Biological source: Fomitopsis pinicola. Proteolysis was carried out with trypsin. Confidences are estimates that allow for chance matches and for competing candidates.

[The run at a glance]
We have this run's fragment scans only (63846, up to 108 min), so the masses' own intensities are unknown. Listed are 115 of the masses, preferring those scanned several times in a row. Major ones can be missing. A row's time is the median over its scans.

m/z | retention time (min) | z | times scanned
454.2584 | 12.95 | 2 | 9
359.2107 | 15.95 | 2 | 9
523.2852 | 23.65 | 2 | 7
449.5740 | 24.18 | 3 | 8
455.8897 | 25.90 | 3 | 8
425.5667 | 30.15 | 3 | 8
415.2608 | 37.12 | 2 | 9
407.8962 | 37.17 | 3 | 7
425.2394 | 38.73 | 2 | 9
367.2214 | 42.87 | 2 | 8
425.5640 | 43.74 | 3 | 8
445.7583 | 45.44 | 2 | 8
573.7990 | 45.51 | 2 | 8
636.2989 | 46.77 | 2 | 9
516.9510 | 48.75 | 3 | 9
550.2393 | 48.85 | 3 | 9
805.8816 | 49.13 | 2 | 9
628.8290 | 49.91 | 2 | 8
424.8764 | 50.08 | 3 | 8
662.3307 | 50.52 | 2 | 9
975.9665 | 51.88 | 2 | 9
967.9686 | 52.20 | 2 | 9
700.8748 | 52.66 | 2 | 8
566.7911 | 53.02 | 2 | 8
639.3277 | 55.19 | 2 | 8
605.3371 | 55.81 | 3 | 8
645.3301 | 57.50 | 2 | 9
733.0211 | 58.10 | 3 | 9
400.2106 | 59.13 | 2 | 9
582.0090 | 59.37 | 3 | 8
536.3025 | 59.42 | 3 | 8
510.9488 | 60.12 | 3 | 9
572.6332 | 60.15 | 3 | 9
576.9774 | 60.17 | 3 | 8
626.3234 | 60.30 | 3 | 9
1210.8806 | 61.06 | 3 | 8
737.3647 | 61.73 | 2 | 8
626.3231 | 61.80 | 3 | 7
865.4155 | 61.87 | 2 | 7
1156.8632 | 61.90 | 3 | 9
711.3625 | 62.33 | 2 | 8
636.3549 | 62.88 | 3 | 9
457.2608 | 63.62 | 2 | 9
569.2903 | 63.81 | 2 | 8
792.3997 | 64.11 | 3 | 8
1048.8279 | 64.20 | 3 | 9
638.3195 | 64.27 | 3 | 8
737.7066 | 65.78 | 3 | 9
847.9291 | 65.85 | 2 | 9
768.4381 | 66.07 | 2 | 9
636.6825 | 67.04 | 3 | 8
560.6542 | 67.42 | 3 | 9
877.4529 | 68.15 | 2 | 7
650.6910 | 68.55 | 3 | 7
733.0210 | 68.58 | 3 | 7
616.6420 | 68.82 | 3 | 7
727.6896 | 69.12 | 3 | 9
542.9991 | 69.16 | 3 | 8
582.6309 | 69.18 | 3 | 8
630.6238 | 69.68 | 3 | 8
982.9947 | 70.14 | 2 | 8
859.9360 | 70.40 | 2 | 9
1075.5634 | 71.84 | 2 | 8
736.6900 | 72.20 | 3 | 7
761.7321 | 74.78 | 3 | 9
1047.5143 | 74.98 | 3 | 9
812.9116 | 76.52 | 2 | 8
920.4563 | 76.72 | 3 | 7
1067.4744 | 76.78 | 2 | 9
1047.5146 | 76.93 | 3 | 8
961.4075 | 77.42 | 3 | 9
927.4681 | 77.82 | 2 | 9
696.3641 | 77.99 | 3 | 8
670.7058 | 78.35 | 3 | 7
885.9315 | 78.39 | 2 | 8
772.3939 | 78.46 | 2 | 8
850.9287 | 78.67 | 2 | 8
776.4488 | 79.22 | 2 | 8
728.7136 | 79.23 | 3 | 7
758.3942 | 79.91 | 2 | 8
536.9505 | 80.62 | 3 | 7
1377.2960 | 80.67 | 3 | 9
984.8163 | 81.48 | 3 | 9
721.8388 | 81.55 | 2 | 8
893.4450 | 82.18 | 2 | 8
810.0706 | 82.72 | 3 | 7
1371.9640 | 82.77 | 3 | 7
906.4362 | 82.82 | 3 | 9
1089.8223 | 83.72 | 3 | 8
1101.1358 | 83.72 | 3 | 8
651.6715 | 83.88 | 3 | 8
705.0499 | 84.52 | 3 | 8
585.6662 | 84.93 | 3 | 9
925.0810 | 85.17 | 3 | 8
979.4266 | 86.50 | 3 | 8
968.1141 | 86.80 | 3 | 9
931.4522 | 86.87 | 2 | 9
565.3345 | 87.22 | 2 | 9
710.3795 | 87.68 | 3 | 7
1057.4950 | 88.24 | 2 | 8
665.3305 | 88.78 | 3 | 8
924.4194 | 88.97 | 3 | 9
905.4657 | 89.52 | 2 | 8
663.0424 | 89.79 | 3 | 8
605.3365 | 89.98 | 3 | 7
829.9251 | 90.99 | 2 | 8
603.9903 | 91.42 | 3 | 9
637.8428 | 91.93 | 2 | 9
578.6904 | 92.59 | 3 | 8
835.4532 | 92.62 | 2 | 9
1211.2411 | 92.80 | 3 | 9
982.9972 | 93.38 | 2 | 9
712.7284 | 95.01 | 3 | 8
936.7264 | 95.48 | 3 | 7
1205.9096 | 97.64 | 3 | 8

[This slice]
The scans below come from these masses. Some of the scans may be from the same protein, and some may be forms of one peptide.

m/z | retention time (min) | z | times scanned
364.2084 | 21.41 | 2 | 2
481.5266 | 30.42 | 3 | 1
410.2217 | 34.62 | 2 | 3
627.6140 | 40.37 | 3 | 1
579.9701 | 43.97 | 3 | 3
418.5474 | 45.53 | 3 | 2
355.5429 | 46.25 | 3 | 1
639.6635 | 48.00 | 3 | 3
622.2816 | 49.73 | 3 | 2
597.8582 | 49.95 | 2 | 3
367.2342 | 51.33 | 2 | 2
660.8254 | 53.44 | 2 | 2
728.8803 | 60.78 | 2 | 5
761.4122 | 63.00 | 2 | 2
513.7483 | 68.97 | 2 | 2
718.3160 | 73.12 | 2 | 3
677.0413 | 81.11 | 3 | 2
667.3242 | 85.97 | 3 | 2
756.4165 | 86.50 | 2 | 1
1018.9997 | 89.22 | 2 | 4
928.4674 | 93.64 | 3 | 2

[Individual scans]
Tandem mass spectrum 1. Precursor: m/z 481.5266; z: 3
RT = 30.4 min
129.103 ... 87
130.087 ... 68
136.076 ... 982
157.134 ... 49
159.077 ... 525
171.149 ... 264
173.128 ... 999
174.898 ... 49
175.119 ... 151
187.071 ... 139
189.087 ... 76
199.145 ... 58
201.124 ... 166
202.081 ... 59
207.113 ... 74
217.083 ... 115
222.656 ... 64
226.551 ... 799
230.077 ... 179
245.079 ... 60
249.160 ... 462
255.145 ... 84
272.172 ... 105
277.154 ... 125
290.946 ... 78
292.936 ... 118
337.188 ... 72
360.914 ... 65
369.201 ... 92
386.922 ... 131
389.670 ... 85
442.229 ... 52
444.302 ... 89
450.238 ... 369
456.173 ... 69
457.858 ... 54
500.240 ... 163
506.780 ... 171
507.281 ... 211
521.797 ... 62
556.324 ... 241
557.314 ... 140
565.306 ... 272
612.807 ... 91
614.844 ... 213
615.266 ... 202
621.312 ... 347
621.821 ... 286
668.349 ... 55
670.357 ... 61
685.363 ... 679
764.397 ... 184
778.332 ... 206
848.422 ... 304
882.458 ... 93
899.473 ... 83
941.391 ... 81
Top candidate: DAEDAYYDMHGR
Confidence in the match: near certain, 99%
Source protein: RRM domain-containing protein (FOMPIDRAFT_1024438, S8E249, Fomitopsis schrenkii)
Ion assignments: [(175.119, "y(1)"), (369.201, "y(3)"), (500.240, "y(4)"), (615.266, "y(5)"), (778.332, "y(6)"), (389.670, "y(6)^2"), (941.391, "y(7)"), (187.071, "b(2)"), (159.077, "a(2)"), (136.076, "imm. Y")]

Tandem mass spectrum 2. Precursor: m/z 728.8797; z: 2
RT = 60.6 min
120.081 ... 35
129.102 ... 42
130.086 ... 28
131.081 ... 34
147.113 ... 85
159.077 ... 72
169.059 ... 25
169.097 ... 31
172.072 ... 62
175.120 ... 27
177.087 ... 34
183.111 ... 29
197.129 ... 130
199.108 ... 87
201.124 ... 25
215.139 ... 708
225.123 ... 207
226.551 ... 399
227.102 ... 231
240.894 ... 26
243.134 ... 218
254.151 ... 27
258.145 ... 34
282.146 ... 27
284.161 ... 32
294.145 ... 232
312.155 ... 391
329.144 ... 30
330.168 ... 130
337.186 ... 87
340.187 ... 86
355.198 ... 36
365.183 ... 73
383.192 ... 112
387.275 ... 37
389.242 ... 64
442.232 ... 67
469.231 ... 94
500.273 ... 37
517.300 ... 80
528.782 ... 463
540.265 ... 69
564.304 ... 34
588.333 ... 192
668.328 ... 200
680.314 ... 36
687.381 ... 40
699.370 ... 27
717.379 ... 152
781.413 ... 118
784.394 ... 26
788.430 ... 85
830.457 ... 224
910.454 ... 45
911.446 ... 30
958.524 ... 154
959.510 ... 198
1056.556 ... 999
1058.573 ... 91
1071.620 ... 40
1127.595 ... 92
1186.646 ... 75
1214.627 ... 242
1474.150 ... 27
Top candidate: ELSAPELEAQIEK
Confidence in the match: near certain, 99%
Source protein: Carnitine O-acetyltransferase, mitochondrial (FOMPIDRAFT_1025351, S8DZF3, Fomitopsis schrenkii)
Ion assignments: [(147.113, "y(1)"), (389.242, "y(3)"), (517.300, "y(4)"), (588.333, "y(5)"), (717.379, "y(6)"), (830.457, "y(7)"), (959.510, "y(8)"), (1056.556, "y(9)"), (528.782, "y(9)^2"), (1127.595, "y(10)"), (564.304, "y(10)^2"), (1214.627, "y(11)"), (243.134, "b(2)"), (330.168, "b(3)"), (129.102, "y(1)-18"), (130.086, "y(1)-17"), (258.145, "y(2)-18"), (500.273, "y(4)-17"), (699.370, "y(6)-18"), (225.123, "b(2)-18"), (312.155, "b(3)-18"), (383.192, "b(4)-18"), (215.139, "a(2)"), (131.081, "SA-28 internal"), (159.077, "SA internal"), (169.097, "AP internal"), (183.111, "LS-18 internal"), (199.108, "PE-28 internal"), (201.124, "LS internal"), (227.102, "PE internal"), (329.144, "EAQ internal"), (340.187, "PEL internal"), (442.232, "LEAQ internal"), (469.231, "PELE internal"), (540.265, "PELEA internal"), (668.328, "PELEAQ internal")]

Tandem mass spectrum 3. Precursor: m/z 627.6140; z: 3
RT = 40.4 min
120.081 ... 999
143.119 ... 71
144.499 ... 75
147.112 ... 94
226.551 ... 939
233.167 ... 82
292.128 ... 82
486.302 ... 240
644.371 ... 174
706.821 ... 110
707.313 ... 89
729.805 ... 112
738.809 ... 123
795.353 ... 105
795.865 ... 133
Top candidate: SGFLGEHSC[Carbamidomethyl]M[Oxidation]DGTPTLR
Confidence in the match: very likely, 90%
Source protein: Carnitine O-acetyltransferase, mitochondrial (FOMPIDRAFT_1025351, S8DZF3, Fomitopsis schrenkii)
Ion assignments: [(486.302, "y(4)"), (644.371, "y(6)"), (738.809, "y(13)^2"), (795.353, "y(14)^2"), (292.128, "b(3)"), (729.805, "y(13)-18^2"), (120.081, "imm. F")]

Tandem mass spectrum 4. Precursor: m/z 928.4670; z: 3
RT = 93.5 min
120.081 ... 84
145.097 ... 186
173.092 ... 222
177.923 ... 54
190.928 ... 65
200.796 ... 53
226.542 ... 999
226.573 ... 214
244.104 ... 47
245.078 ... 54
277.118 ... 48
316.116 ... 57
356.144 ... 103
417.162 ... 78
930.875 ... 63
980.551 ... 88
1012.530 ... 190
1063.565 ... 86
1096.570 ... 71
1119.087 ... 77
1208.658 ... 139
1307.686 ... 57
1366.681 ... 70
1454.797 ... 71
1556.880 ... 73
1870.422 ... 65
Top candidate: TAEDLETPEELTFVLDSKTEQFIK
Confidence in the match: very likely, 90%
Source protein: Carnitine O-acetyltransferase, mitochondrial (FOMPIDRAFT_1025351, S8DZF3, Fomitopsis schrenkii)
Ion assignments: [(980.551, "y(8)"), (1208.658, "y(10)"), (1454.797, "y(12)"), (1012.530, "y(17)^2"), (173.092, "b(2)"), (417.162, "b(4)"), (1119.087, "y(19)-17^2"), (145.097, "a(2)"), (316.116, "AED internal"), (356.144, "PEE internal"), (120.081, "imm. F")]

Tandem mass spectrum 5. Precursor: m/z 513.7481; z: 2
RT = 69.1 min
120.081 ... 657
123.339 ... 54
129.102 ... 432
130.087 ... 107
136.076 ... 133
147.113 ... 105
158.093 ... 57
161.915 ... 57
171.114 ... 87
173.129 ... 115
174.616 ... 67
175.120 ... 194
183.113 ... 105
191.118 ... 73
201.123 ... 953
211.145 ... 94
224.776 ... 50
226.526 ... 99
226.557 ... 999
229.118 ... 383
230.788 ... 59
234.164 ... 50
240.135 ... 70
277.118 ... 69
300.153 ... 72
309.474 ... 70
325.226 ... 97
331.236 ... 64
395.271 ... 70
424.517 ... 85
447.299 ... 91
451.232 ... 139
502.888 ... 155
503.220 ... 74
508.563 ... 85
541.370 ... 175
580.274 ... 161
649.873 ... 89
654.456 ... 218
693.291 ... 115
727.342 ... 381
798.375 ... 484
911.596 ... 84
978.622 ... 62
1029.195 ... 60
Top candidate: DLAFEFER
Confidence in the match: near certain, 99%
Source protein: RRM domain-containing protein (FOMPIDRAFT_1024438, S8E249, Fomitopsis schrenkii)
Ion assignments: [(175.120, "y(1)"), (451.232, "y(3)"), (580.274, "y(4)"), (727.342, "y(5)"), (798.375, "y(6)"), (229.118, "b(2)"), (300.153, "b(3)"), (158.093, "y(1)-17"), (201.123, "a(2)"), (277.118, "FE internal"), (120.081, "imm. F")]

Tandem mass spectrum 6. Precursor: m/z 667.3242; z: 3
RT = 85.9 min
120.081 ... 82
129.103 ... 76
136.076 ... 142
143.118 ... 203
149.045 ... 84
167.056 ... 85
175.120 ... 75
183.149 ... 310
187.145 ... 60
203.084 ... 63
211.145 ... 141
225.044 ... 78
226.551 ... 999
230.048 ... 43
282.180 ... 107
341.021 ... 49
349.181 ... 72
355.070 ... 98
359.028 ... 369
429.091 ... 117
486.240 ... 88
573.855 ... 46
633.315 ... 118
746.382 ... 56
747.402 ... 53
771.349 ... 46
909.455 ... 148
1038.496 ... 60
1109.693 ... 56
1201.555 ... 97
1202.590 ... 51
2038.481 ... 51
Top candidate: GIPLAMESYEYLFHSSR
Confidence in the match: near certain, 99%
Source protein: Carnitine O-acetyltransferase, mitochondrial (FOMPIDRAFT_1025351, S8DZF3, Fomitopsis schrenkii)
Ion assignments: [(175.120, "y(1)"), (349.181, "y(3)"), (486.240, "y(4)"), (633.315, "y(5)"), (746.382, "y(6)"), (909.455, "y(7)"), (1038.496, "y(8)"), (1201.555, "y(9)"), (143.118, "a(2)"), (282.180, "PLA internal"), (120.081, "imm. F"), (136.076, "imm. Y")]

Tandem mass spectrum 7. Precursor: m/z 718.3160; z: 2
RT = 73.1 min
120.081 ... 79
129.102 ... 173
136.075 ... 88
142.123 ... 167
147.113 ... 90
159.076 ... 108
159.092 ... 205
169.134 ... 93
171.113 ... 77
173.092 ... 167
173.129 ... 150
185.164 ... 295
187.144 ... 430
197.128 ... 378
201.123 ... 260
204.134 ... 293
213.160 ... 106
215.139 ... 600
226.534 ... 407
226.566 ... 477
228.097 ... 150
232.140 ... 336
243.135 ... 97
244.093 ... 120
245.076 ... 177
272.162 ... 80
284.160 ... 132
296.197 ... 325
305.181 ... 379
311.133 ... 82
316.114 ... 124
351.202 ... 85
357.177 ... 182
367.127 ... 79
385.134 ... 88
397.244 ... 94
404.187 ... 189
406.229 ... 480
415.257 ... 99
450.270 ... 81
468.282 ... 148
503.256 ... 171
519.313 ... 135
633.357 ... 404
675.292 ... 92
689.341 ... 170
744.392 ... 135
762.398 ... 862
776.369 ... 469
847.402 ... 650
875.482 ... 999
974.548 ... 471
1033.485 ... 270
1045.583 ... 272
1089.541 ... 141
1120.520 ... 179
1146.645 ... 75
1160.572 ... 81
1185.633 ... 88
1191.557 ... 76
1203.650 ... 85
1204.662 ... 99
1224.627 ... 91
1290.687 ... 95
Top candidate: EDASWASWVGDGR
Confidence in the match: near certain, 99%
Source protein: Carnitine O-acetyltransferase, mitochondrial (FOMPIDRAFT_1025351, S8DZF3, Fomitopsis schrenkii)
Ion assignments: [(232.140, "y(2)"), (404.187, "y(4)"), (503.256, "y(5)"), (689.341, "y(6)"), (776.369, "y(7)"), (847.402, "y(8)"), (1033.485, "y(9)"), (1120.520, "y(10)"), (1191.557, "y(11)"), (245.076, "b(2)"), (316.114, "b(3)"), (385.134, "b(4)-18"), (159.092, "imm. W")]

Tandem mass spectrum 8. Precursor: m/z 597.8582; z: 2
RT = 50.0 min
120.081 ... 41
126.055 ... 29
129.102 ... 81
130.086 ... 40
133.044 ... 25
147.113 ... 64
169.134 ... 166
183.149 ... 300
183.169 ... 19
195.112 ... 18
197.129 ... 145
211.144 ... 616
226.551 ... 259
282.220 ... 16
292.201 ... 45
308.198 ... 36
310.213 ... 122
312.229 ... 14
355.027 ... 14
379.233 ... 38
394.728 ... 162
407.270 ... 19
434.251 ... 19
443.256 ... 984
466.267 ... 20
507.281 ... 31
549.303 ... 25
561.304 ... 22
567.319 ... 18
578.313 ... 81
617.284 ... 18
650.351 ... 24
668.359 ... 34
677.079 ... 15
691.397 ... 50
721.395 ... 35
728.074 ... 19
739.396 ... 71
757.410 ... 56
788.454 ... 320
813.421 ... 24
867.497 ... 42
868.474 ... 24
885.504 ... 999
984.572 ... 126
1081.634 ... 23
Top candidate: LPVPPLASTTAK
Confidence in the match: near certain, 99%
Source protein: Carnitine O-acetyltransferase, mitochondrial (FOMPIDRAFT_1025351, S8DZF3, Fomitopsis schrenkii)
Ion assignments: [(147.113, "y(1)"), (507.281, "y(5)"), (578.313, "y(6)"), (691.397, "y(7)"), (788.454, "y(8)"), (394.728, "y(8)^2"), (885.504, "y(9)"), (443.256, "y(9)^2"), (984.572, "y(10)"), (1081.634, "y(11)"), (211.144, "b(2)"), (310.213, "b(3)"), (407.270, "b(4)"), (129.102, "y(1)-18"), (130.086, "y(1)-17"), (867.497, "y(9)-18"), (868.474, "y(9)-17"), (434.251, "y(9)-18^2"), (292.201, "b(3)-18"), (183.149, "a(2)"), (282.220, "a(3)"), (169.134, "PV-28 internal"), (195.112, "PP internal"), (197.129, "PV internal"), (308.198, "PPL internal"), (379.233, "PPLA internal"), (466.267, "PPLAS internal")]

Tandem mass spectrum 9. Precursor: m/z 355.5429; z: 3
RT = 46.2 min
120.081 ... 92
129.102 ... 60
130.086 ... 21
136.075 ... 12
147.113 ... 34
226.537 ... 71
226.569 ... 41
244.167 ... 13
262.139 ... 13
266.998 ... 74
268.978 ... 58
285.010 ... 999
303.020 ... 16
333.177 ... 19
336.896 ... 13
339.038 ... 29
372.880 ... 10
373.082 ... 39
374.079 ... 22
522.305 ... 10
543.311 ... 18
Top candidate: FFKVPLADK
Confidence in the match: very likely, 90%
Source protein: Carnitine O-acetyltransferase, mitochondrial (FOMPIDRAFT_1025351, S8DZF3, Fomitopsis schrenkii)
Ion assignments: [(147.113, "y(1)"), (262.139, "y(2)"), (333.177, "y(3)"), (543.311, "y(5)"), (522.305, "b(4)"), (129.102, "y(1)-18"), (130.086, "y(1)-17"), (120.081, "imm. F")]

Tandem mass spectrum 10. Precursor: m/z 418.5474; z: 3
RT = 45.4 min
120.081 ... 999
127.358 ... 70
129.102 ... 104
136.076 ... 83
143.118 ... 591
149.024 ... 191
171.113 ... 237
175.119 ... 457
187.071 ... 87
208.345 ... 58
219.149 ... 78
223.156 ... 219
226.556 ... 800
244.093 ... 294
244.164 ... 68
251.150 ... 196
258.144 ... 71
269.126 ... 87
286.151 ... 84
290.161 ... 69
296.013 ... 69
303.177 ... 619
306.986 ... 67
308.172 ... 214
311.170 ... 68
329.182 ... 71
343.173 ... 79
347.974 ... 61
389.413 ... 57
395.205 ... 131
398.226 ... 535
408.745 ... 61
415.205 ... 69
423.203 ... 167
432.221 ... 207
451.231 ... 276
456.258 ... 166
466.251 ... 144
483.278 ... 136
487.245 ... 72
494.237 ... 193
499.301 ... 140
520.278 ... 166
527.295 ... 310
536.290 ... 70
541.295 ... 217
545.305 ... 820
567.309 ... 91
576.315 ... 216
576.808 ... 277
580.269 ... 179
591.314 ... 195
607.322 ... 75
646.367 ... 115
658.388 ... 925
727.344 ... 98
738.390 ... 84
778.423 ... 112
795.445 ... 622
Compared with scan 5, the neutral mass is about 227.14 Da heavier. Recurring here: scan 5's y(1), y(3), y(4) and y(5). Moved by the same mass: scan 5's b(2) to 456.258 (b(4) here), b(3) to 527.295 (b(5) here).
Top candidate: ARDLAFEFER
Confidence in the match: near certain, 99%
Source protein: RRM domain-containing protein (FOMPIDRAFT_1024438, S8E249, Fomitopsis schrenkii)
Ion assignments: [(175.119, "y(1)"), (451.231, "y(3)"), (580.269, "y(4)"), (727.344, "y(5)"), (343.173, "b(3)"), (456.258, "b(4)"), (527.295, "b(5)"), (286.151, "y(2)-18"), (499.301, "a(5)"), (120.081, "imm. F")]
Likely co-fragmented peptide: VADGLHLLEQR (3+, m/z 417.57): b(2) 171.113, y(2) 303.177, y(3) 432.221, y(4) 545.305, y(5) 658.388, y(6) 795.445

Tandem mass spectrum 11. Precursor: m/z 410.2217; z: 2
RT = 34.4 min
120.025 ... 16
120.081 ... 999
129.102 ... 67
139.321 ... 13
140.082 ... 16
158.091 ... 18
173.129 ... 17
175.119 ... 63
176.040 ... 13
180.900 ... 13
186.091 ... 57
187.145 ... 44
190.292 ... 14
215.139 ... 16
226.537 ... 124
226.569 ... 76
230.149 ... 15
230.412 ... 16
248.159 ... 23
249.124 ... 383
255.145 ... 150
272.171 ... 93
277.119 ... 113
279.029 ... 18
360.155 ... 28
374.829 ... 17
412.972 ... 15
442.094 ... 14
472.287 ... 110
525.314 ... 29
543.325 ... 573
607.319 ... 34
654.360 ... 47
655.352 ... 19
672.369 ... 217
Top candidate: FEASLPR
Confidence in the match: near certain, 99%
Source protein: Carnitine O-acetyltransferase, mitochondrial (FOMPIDRAFT_1025351, S8DZF3, Fomitopsis schrenkii)
Ion assignments: [(175.119, "y(1)"), (272.171, "y(2)"), (472.287, "y(4)"), (543.325, "y(5)"), (672.369, "y(6)"), (277.119, "b(2)"), (158.091, "y(1)-17"), (255.145, "y(2)-17"), (525.314, "y(5)-18"), (654.360, "y(6)-18"), (249.124, "a(2)"), (120.081, "imm. F")]

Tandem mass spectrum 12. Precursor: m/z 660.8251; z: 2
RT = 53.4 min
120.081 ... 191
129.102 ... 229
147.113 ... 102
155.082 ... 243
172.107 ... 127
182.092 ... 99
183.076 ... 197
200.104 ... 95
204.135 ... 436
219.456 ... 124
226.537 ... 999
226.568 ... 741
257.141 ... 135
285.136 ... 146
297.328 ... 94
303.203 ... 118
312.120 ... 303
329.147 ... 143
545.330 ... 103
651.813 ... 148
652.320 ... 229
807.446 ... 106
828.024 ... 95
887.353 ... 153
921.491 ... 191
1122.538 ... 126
Top candidate: QAEANFDELVGK
Confidence in the match: near certain, 99%
Source protein: Carnitine O-acetyltransferase, mitochondrial (FOMPIDRAFT_1025351, S8DZF3, Fomitopsis schrenkii)
Ion assignments: [(147.113, "y(1)"), (204.135, "y(2)"), (303.203, "y(3)"), (545.330, "y(5)"), (200.104, "b(2)"), (329.147, "b(3)"), (129.102, "y(1)-18"), (182.092, "b(2)-18"), (183.076, "b(2)-17"), (312.120, "b(3)-17"), (887.353, "b(8)-18"), (172.107, "a(2)"), (652.320, "prec-17^2"), (120.081, "imm. F")]

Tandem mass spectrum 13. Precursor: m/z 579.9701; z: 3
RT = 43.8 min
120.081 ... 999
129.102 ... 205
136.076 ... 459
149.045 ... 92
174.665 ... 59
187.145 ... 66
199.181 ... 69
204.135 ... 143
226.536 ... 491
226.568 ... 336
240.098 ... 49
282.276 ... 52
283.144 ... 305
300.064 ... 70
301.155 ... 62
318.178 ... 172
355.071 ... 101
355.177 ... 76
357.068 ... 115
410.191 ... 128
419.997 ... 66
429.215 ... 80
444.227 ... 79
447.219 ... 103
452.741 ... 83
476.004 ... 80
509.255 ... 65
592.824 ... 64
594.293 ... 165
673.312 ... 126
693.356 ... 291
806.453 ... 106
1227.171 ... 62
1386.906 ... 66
Top candidate: FYDKHQLIVFENGK
Confidence in the match: near certain, 99%
Source protein: Carnitine O-acetyltransferase, mitochondrial (FOMPIDRAFT_1025351, S8DZF3, Fomitopsis schrenkii)
Ion assignments: [(204.135, "y(2)"), (318.178, "y(3)"), (447.219, "y(4)"), (594.293, "y(5)"), (693.356, "y(6)"), (806.453, "y(7)"), (592.824, "y(10)^2"), (410.191, "b(6)^2"), (129.102, "y(1)-18"), (301.155, "y(3)-17"), (429.215, "y(4)-18"), (673.312, "b(5)-18"), (283.144, "a(2)"), (120.081, "imm. F"), (136.076, "imm. Y")]

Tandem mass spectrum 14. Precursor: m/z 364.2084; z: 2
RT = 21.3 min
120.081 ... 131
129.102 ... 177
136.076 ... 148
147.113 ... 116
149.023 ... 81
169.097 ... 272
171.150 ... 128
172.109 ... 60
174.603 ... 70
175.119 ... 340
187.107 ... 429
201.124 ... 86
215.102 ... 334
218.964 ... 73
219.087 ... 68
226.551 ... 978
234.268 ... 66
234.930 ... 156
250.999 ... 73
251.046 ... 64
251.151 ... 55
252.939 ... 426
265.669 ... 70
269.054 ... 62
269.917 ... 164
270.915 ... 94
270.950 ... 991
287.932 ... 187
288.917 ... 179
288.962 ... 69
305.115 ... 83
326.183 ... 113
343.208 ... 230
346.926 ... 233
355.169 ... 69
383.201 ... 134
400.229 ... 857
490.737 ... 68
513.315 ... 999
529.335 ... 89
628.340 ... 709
Top candidate: VDLGPAR
Confidence in the match: near certain, 99%
Source protein: Carnitine O-acetyltransferase, mitochondrial (FOMPIDRAFT_1025351, S8DZF3, Fomitopsis schrenkii)
Ion assignments: [(175.119, "y(1)"), (343.208, "y(3)"), (400.229, "y(4)"), (513.315, "y(5)"), (628.340, "y(6)"), (215.102, "b(2)"), (326.183, "y(3)-17"), (383.201, "y(4)-17"), (187.107, "a(2)"), (169.097, "PA internal")]

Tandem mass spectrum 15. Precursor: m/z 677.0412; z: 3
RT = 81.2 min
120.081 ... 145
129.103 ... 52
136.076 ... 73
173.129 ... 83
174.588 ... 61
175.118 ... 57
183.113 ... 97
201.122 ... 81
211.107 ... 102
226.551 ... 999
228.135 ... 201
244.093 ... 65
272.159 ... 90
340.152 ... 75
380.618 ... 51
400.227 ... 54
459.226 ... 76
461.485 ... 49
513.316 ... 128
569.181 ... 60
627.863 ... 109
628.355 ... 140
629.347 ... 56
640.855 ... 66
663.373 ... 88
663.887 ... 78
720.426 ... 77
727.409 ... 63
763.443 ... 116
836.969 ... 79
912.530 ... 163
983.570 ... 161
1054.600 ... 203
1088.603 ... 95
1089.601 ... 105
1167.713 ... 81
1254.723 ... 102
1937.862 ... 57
Against scan 14, the neutral mass is about 1301.70 Da heavier. Recurring here: that scan's y(1), y(4) and y(5).
Top candidate: LNEFSLASLAAGKVDLGPAR
Confidence in the match: near certain, 99%
Source protein: Carnitine O-acetyltransferase, mitochondrial (FOMPIDRAFT_1025351, S8DZF3, Fomitopsis schrenkii)
Ion assignments: [(175.118, "y(1)"), (400.227, "y(4)"), (513.316, "y(5)"), (727.409, "y(7)"), (912.530, "y(9)"), (983.570, "y(10)"), (1054.600, "y(11)"), (1254.723, "y(13)"), (627.863, "y(13)^2"), (663.373, "y(14)^2"), (763.443, "y(16)^2"), (836.969, "y(17)^2"), (228.135, "b(2)"), (211.107, "b(2)-17"), (340.152, "b(3)-17"), (173.129, "SL-28 internal"), (183.113, "SL-18 internal"), (201.122, "SL internal"), (244.093, "NE internal"), (272.159, "SLA internal"), (120.081, "imm. F")]

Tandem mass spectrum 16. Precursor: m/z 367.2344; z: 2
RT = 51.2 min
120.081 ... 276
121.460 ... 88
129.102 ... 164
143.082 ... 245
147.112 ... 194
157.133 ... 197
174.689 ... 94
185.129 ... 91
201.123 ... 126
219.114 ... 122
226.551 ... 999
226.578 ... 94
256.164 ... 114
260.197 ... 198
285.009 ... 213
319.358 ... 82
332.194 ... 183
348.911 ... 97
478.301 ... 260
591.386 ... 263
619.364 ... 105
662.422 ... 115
Top candidate: AALAFLK
Confidence in the match: very likely, 90%
Source protein: PCI domain-containing protein (FOMPIDRAFT_1025401, S8DZ00, Fomitopsis schrenkii)
Ion assignments: [(147.112, "y(1)"), (260.197, "y(2)"), (478.301, "y(4)"), (591.386, "y(5)"), (662.422, "y(6)"), (143.082, "b(2)"), (256.164, "b(3)"), (129.102, "y(1)-18"), (332.194, "LAF internal"), (120.081, "imm. F")]

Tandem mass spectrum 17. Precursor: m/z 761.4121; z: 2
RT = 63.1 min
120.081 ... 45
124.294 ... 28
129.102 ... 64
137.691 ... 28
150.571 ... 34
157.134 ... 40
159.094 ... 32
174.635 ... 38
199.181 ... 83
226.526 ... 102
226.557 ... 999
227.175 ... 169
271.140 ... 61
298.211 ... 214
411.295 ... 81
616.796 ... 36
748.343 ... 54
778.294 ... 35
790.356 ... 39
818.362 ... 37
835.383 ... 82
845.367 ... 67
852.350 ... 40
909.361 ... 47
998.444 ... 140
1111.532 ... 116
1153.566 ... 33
Top candidate: ILAAGPKANGFYGSR
Confidence in the match: toss-up, 60%
Lower-ranked matches: other - toss-up, 40%
Source protein: CDP-diacylglycerol--glycerol-3-phosphate 3-phosphatidyltransferase (DAEQUDRAFT_750479, A0A165QXX6, Daedalea quercina), if the peptide is right
Ion assignments: [(1153.566, "y(11)"), (227.175, "b(2)"), (298.211, "b(3)"), (199.181, "a(2)"), (120.081, "imm. F")]

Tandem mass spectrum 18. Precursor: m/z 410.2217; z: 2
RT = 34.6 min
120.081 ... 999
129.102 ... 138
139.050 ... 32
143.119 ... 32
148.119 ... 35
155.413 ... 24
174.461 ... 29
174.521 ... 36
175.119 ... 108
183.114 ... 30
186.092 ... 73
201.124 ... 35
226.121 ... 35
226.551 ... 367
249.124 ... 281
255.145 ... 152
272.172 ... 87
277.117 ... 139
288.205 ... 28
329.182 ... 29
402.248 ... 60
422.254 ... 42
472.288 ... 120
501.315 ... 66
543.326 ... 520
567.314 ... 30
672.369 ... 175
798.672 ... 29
Same precursor as scan 11 and at about the same time. The peaks in common include scan 11's b(2), y(1), y(2), y(4), y(5) and y(6).
Top candidate: FEASLPR
Confidence in the match: near certain, 99%
Source protein: Carnitine O-acetyltransferase, mitochondrial (FOMPIDRAFT_1025351, S8DZF3, Fomitopsis schrenkii)
Ion assignments: [(175.119, "y(1)"), (272.172, "y(2)"), (472.288, "y(4)"), (543.326, "y(5)"), (672.369, "y(6)"), (277.117, "b(2)"), (255.145, "y(2)-17"), (249.124, "a(2)"), (183.114, "SL-18 internal"), (201.124, "SL internal"), (120.081, "imm. F")]

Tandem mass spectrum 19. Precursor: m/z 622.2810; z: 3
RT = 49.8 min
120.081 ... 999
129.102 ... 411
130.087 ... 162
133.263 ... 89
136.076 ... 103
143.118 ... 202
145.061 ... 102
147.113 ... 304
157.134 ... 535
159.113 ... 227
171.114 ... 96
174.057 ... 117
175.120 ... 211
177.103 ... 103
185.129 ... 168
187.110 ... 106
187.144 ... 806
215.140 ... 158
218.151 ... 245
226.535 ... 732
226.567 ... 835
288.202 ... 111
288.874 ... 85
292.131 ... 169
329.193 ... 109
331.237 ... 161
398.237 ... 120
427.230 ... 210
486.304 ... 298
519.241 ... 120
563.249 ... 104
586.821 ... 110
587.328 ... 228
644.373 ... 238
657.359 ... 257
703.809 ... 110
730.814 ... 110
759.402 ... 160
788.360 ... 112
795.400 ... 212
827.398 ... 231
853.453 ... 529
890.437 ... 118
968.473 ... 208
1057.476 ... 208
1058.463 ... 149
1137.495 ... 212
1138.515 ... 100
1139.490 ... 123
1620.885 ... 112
Against scan 3, this peptide measures about 16.00 Da lighter. Recurring here: that scan's b(3), y(4) and y(6). Moved by the same mass, divided by the ion's charge: that scan's y(13)^2 to 730.814.
Top candidate: SGFLGEHSC[Carbamidomethyl]MDGTPTLR
Confidence in the match: near certain, 99%
Source protein: Carnitine O-acetyltransferase, mitochondrial (FOMPIDRAFT_1025351, S8DZF3, Fomitopsis schrenkii)
Ion assignments: [(175.120, "y(1)"), (288.202, "y(2)"), (486.304, "y(4)"), (644.373, "y(6)"), (759.402, "y(7)"), (890.437, "y(8)"), (1137.495, "y(10)"), (730.814, "y(13)^2"), (145.061, "b(2)"), (292.131, "b(3)"), (120.081, "imm. F")]

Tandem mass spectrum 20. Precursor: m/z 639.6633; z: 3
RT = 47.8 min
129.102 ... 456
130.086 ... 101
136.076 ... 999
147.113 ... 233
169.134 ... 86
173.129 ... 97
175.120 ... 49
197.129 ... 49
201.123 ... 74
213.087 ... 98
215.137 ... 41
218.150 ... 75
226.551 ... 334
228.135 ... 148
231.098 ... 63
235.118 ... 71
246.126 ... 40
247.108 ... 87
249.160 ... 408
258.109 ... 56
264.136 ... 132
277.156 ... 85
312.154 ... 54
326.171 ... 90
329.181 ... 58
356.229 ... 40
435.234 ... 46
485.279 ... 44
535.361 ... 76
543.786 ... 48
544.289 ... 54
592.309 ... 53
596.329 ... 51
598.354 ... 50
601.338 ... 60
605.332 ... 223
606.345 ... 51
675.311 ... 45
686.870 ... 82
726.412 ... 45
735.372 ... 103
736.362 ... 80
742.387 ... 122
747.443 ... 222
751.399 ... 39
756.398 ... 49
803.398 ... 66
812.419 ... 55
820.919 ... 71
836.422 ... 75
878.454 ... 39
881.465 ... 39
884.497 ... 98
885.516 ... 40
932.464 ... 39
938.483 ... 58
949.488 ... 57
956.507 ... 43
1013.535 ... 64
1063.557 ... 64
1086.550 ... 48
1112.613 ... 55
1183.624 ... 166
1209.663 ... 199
Top candidate: YLETVQPHLTPEQYAK
Confidence in the match: near certain, 99%
Source protein: Carnitine O-acetyltransferase, mitochondrial (FOMPIDRAFT_1025351, S8DZF3, Fomitopsis schrenkii)
Ion assignments: [(147.113, "y(1)"), (218.150, "y(2)"), (735.372, "y(6)"), (836.422, "y(7)"), (949.488, "y(8)"), (1086.550, "y(9)"), (543.786, "y(9)^2"), (1183.624, "y(10)"), (592.309, "y(10)^2"), (756.398, "y(13)^2"), (820.919, "y(14)^2"), (277.156, "b(2)"), (129.102, "y(1)-18"), (130.086, "y(1)-17"), (201.123, "y(2)-17"), (932.464, "y(8)-17"), (812.419, "y(14)-17^2"), (1063.557, "b(9)-18"), (249.160, "a(2)"), (197.129, "LT-18 internal"), (213.087, "ET-18 internal"), (215.137, "LT internal"), (228.135, "VQ internal"), (231.098, "ET internal"), (235.118, "PH internal"), (258.109, "EQ internal"), (329.181, "TVQ internal"), (136.076, "imm. Y"), (544.289, "y(9)^2+i")]

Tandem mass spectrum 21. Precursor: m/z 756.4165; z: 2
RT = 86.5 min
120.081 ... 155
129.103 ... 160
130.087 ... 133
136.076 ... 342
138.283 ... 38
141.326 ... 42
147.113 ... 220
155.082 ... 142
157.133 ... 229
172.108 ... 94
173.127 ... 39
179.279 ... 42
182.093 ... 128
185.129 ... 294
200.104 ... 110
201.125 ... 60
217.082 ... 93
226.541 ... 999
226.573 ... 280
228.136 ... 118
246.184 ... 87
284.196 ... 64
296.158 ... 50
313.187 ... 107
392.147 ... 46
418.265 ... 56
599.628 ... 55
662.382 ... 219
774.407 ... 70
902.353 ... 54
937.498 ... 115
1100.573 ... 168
Top candidate: ALVQYFQPFASIK
Confidence in the match: near certain, 99%
Source protein: PCI domain-containing protein (FOMPIDRAFT_1025401, S8DZ00, Fomitopsis schrenkii)
Ion assignments: [(147.113, "y(1)"), (418.265, "y(4)"), (662.382, "y(6)"), (937.498, "y(8)"), (1100.573, "y(9)"), (185.129, "b(2)"), (284.196, "b(3)"), (129.103, "y(1)-18"), (130.087, "y(1)-17"), (157.133, "a(2)"), (228.136, "VQ internal"), (120.081, "imm. F"), (136.076, "imm. Y")]

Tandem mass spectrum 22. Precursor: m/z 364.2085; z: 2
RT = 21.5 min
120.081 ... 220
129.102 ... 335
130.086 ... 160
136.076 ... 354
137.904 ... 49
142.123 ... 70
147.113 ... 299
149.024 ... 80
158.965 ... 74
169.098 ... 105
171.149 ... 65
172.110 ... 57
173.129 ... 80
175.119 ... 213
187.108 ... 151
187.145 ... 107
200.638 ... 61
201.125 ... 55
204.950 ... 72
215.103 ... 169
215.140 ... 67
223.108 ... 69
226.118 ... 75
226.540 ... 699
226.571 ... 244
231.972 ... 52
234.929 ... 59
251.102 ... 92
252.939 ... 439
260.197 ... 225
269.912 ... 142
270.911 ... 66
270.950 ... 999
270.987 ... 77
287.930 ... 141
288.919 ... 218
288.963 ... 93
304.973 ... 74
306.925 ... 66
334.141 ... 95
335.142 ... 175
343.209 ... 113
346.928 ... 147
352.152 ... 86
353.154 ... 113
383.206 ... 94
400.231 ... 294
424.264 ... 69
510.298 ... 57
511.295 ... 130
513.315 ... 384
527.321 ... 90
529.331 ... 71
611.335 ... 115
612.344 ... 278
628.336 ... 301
Same precursor as scan 14 and at about the same time. Shared peaks include that scan's b(2), y(1), y(3), y(4) and y(5).
Top candidate: VDLGPAR
Confidence in the match: near certain, 99%
Source protein: Carnitine O-acetyltransferase, mitochondrial (FOMPIDRAFT_1025351, S8DZF3, Fomitopsis schrenkii)
Ion assignments: [(175.119, "y(1)"), (343.209, "y(3)"), (400.231, "y(4)"), (513.315, "y(5)"), (215.103, "b(2)"), (383.206, "y(4)-17"), (187.108, "a(2)")]

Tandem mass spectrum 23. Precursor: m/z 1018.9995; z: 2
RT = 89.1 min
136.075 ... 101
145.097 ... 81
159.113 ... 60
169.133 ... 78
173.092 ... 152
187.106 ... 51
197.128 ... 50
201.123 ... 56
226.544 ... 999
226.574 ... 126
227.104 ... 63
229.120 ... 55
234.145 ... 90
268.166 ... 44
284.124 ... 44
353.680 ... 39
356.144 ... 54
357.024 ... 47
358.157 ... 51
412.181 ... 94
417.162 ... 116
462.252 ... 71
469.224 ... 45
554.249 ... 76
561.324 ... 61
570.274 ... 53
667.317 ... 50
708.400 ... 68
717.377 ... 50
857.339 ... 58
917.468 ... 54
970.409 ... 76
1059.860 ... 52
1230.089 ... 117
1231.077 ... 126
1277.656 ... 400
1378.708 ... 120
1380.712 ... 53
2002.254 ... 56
Relative to scan 4, this peptide measures about 746.39 Da lighter. The peaks in common include scan 4's b(2) and b(4). Shifted by that mass: that scan's y(10) to 462.252 (y(4) here), y(12) to 708.400 (y(6) here).
Top candidate: TAEDLETPEELTFVLDSK
Confidence in the match: very likely, 90%
Source protein: Carnitine O-acetyltransferase, mitochondrial (FOMPIDRAFT_1025351, S8DZF3, Fomitopsis schrenkii)
Ion assignments: [(234.145, "y(2)"), (462.252, "y(4)"), (561.324, "y(5)"), (708.400, "y(6)"), (1277.656, "y(11)"), (1378.708, "y(12)"), (173.092, "b(2)"), (417.162, "b(4)"), (284.124, "b(3)-18"), (145.097, "a(2)"), (356.144, "PEE internal"), (570.274, "PEELT internal")]

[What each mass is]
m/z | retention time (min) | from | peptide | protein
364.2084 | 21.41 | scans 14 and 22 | VDLGPAR | Carnitine O-acetyltransferase, mitochondrial (S8DZF3)
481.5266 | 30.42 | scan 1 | DAEDAYYDMHGR | RRM domain-containing protein (S8E249)
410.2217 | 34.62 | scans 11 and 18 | FEASLPR | Carnitine O-acetyltransferase, mitochondrial (S8DZF3)
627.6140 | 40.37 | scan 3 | SGFLGEHSC[Carbamidomethyl]M[Oxidation]DGTPTLR | Carnitine O-acetyltransferase, mitochondrial (S8DZF3)
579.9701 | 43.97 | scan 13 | FYDKHQLIVFENGK | Carnitine O-acetyltransferase, mitochondrial (S8DZF3)
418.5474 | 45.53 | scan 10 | ARDLAFEFER | RRM domain-containing protein (S8E249)
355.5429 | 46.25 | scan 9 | FFKVPLADK | Carnitine O-acetyltransferase, mitochondrial (S8DZF3)
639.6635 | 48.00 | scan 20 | YLETVQPHLTPEQYAK | Carnitine O-acetyltransferase, mitochondrial (S8DZF3)
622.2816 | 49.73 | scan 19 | SGFLGEHSC[Carbamidomethyl]MDGTPTLR | Carnitine O-acetyltransferase, mitochondrial (S8DZF3)
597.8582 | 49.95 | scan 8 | LPVPPLASTTAK | Carnitine O-acetyltransferase, mitochondrial (S8DZF3)
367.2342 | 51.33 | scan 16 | AALAFLK | PCI domain-containing protein (S8DZ00)
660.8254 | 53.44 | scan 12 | QAEANFDELVGK | Carnitine O-acetyltransferase, mitochondrial (S8DZF3)
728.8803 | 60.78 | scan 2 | ELSAPELEAQIEK | Carnitine O-acetyltransferase, mitochondrial (S8DZF3)
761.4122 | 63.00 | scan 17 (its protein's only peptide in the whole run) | ILAAGPKANGFYGSR (uncertain) | CDP-diacylglycerol--glycerol-3-phosphate 3-phosphatidyltransferase (A0A165QXX6), if the peptide is right (rests on one peptide)
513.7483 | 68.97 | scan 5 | DLAFEFER | RRM domain-containing protein (S8E249)
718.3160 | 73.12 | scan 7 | EDASWASWVGDGR | Carnitine O-acetyltransferase, mitochondrial (S8DZF3)
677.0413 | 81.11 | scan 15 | LNEFSLASLAAGKVDLGPAR | Carnitine O-acetyltransferase, mitochondrial (S8DZF3)
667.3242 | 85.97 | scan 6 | GIPLAMESYEYLFHSSR | Carnitine O-acetyltransferase, mitochondrial (S8DZF3)
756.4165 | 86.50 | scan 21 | ALVQYFQPFASIK | PCI domain-containing protein (S8DZ00)
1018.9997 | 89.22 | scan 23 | TAEDLETPEELTFVLDSK | Carnitine O-acetyltransferase, mitochondrial (S8DZF3)
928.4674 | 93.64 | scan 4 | TAEDLETPEELTFVLDSKTEQFIK | Carnitine O-acetyltransferase, mitochondrial (S8DZF3)

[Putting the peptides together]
- Scans 1, 5 and 10: 3 peptides of RRM domain-containing protein (FOMPIDRAFT_1024438, S8E249, Fomitopsis schrenkii). These scans cover residues 16-25 and 57-68 of its 187 residues.
- Scans 2, 3, 4, 6, 7, 8, 9, 11, 12, 13, 14, 15, 18, 19, 20, 22 and 23: 14 peptides of Carnitine O-acetyltransferase, mitochondrial (FOMPIDRAFT_1025351, S8DZF3, Fomitopsis schrenkii). These scans cover residues 33-67, 166-182, 210-218, 222-234, 297-309 and 312-398 of its 623 residues.
- Scans 16 and 21: 2 peptides of PCI domain-containing protein (FOMPIDRAFT_1025401, S8DZ00, Fomitopsis schrenkii). These scans cover residues 193-199 and 303-315 of its 417 residues.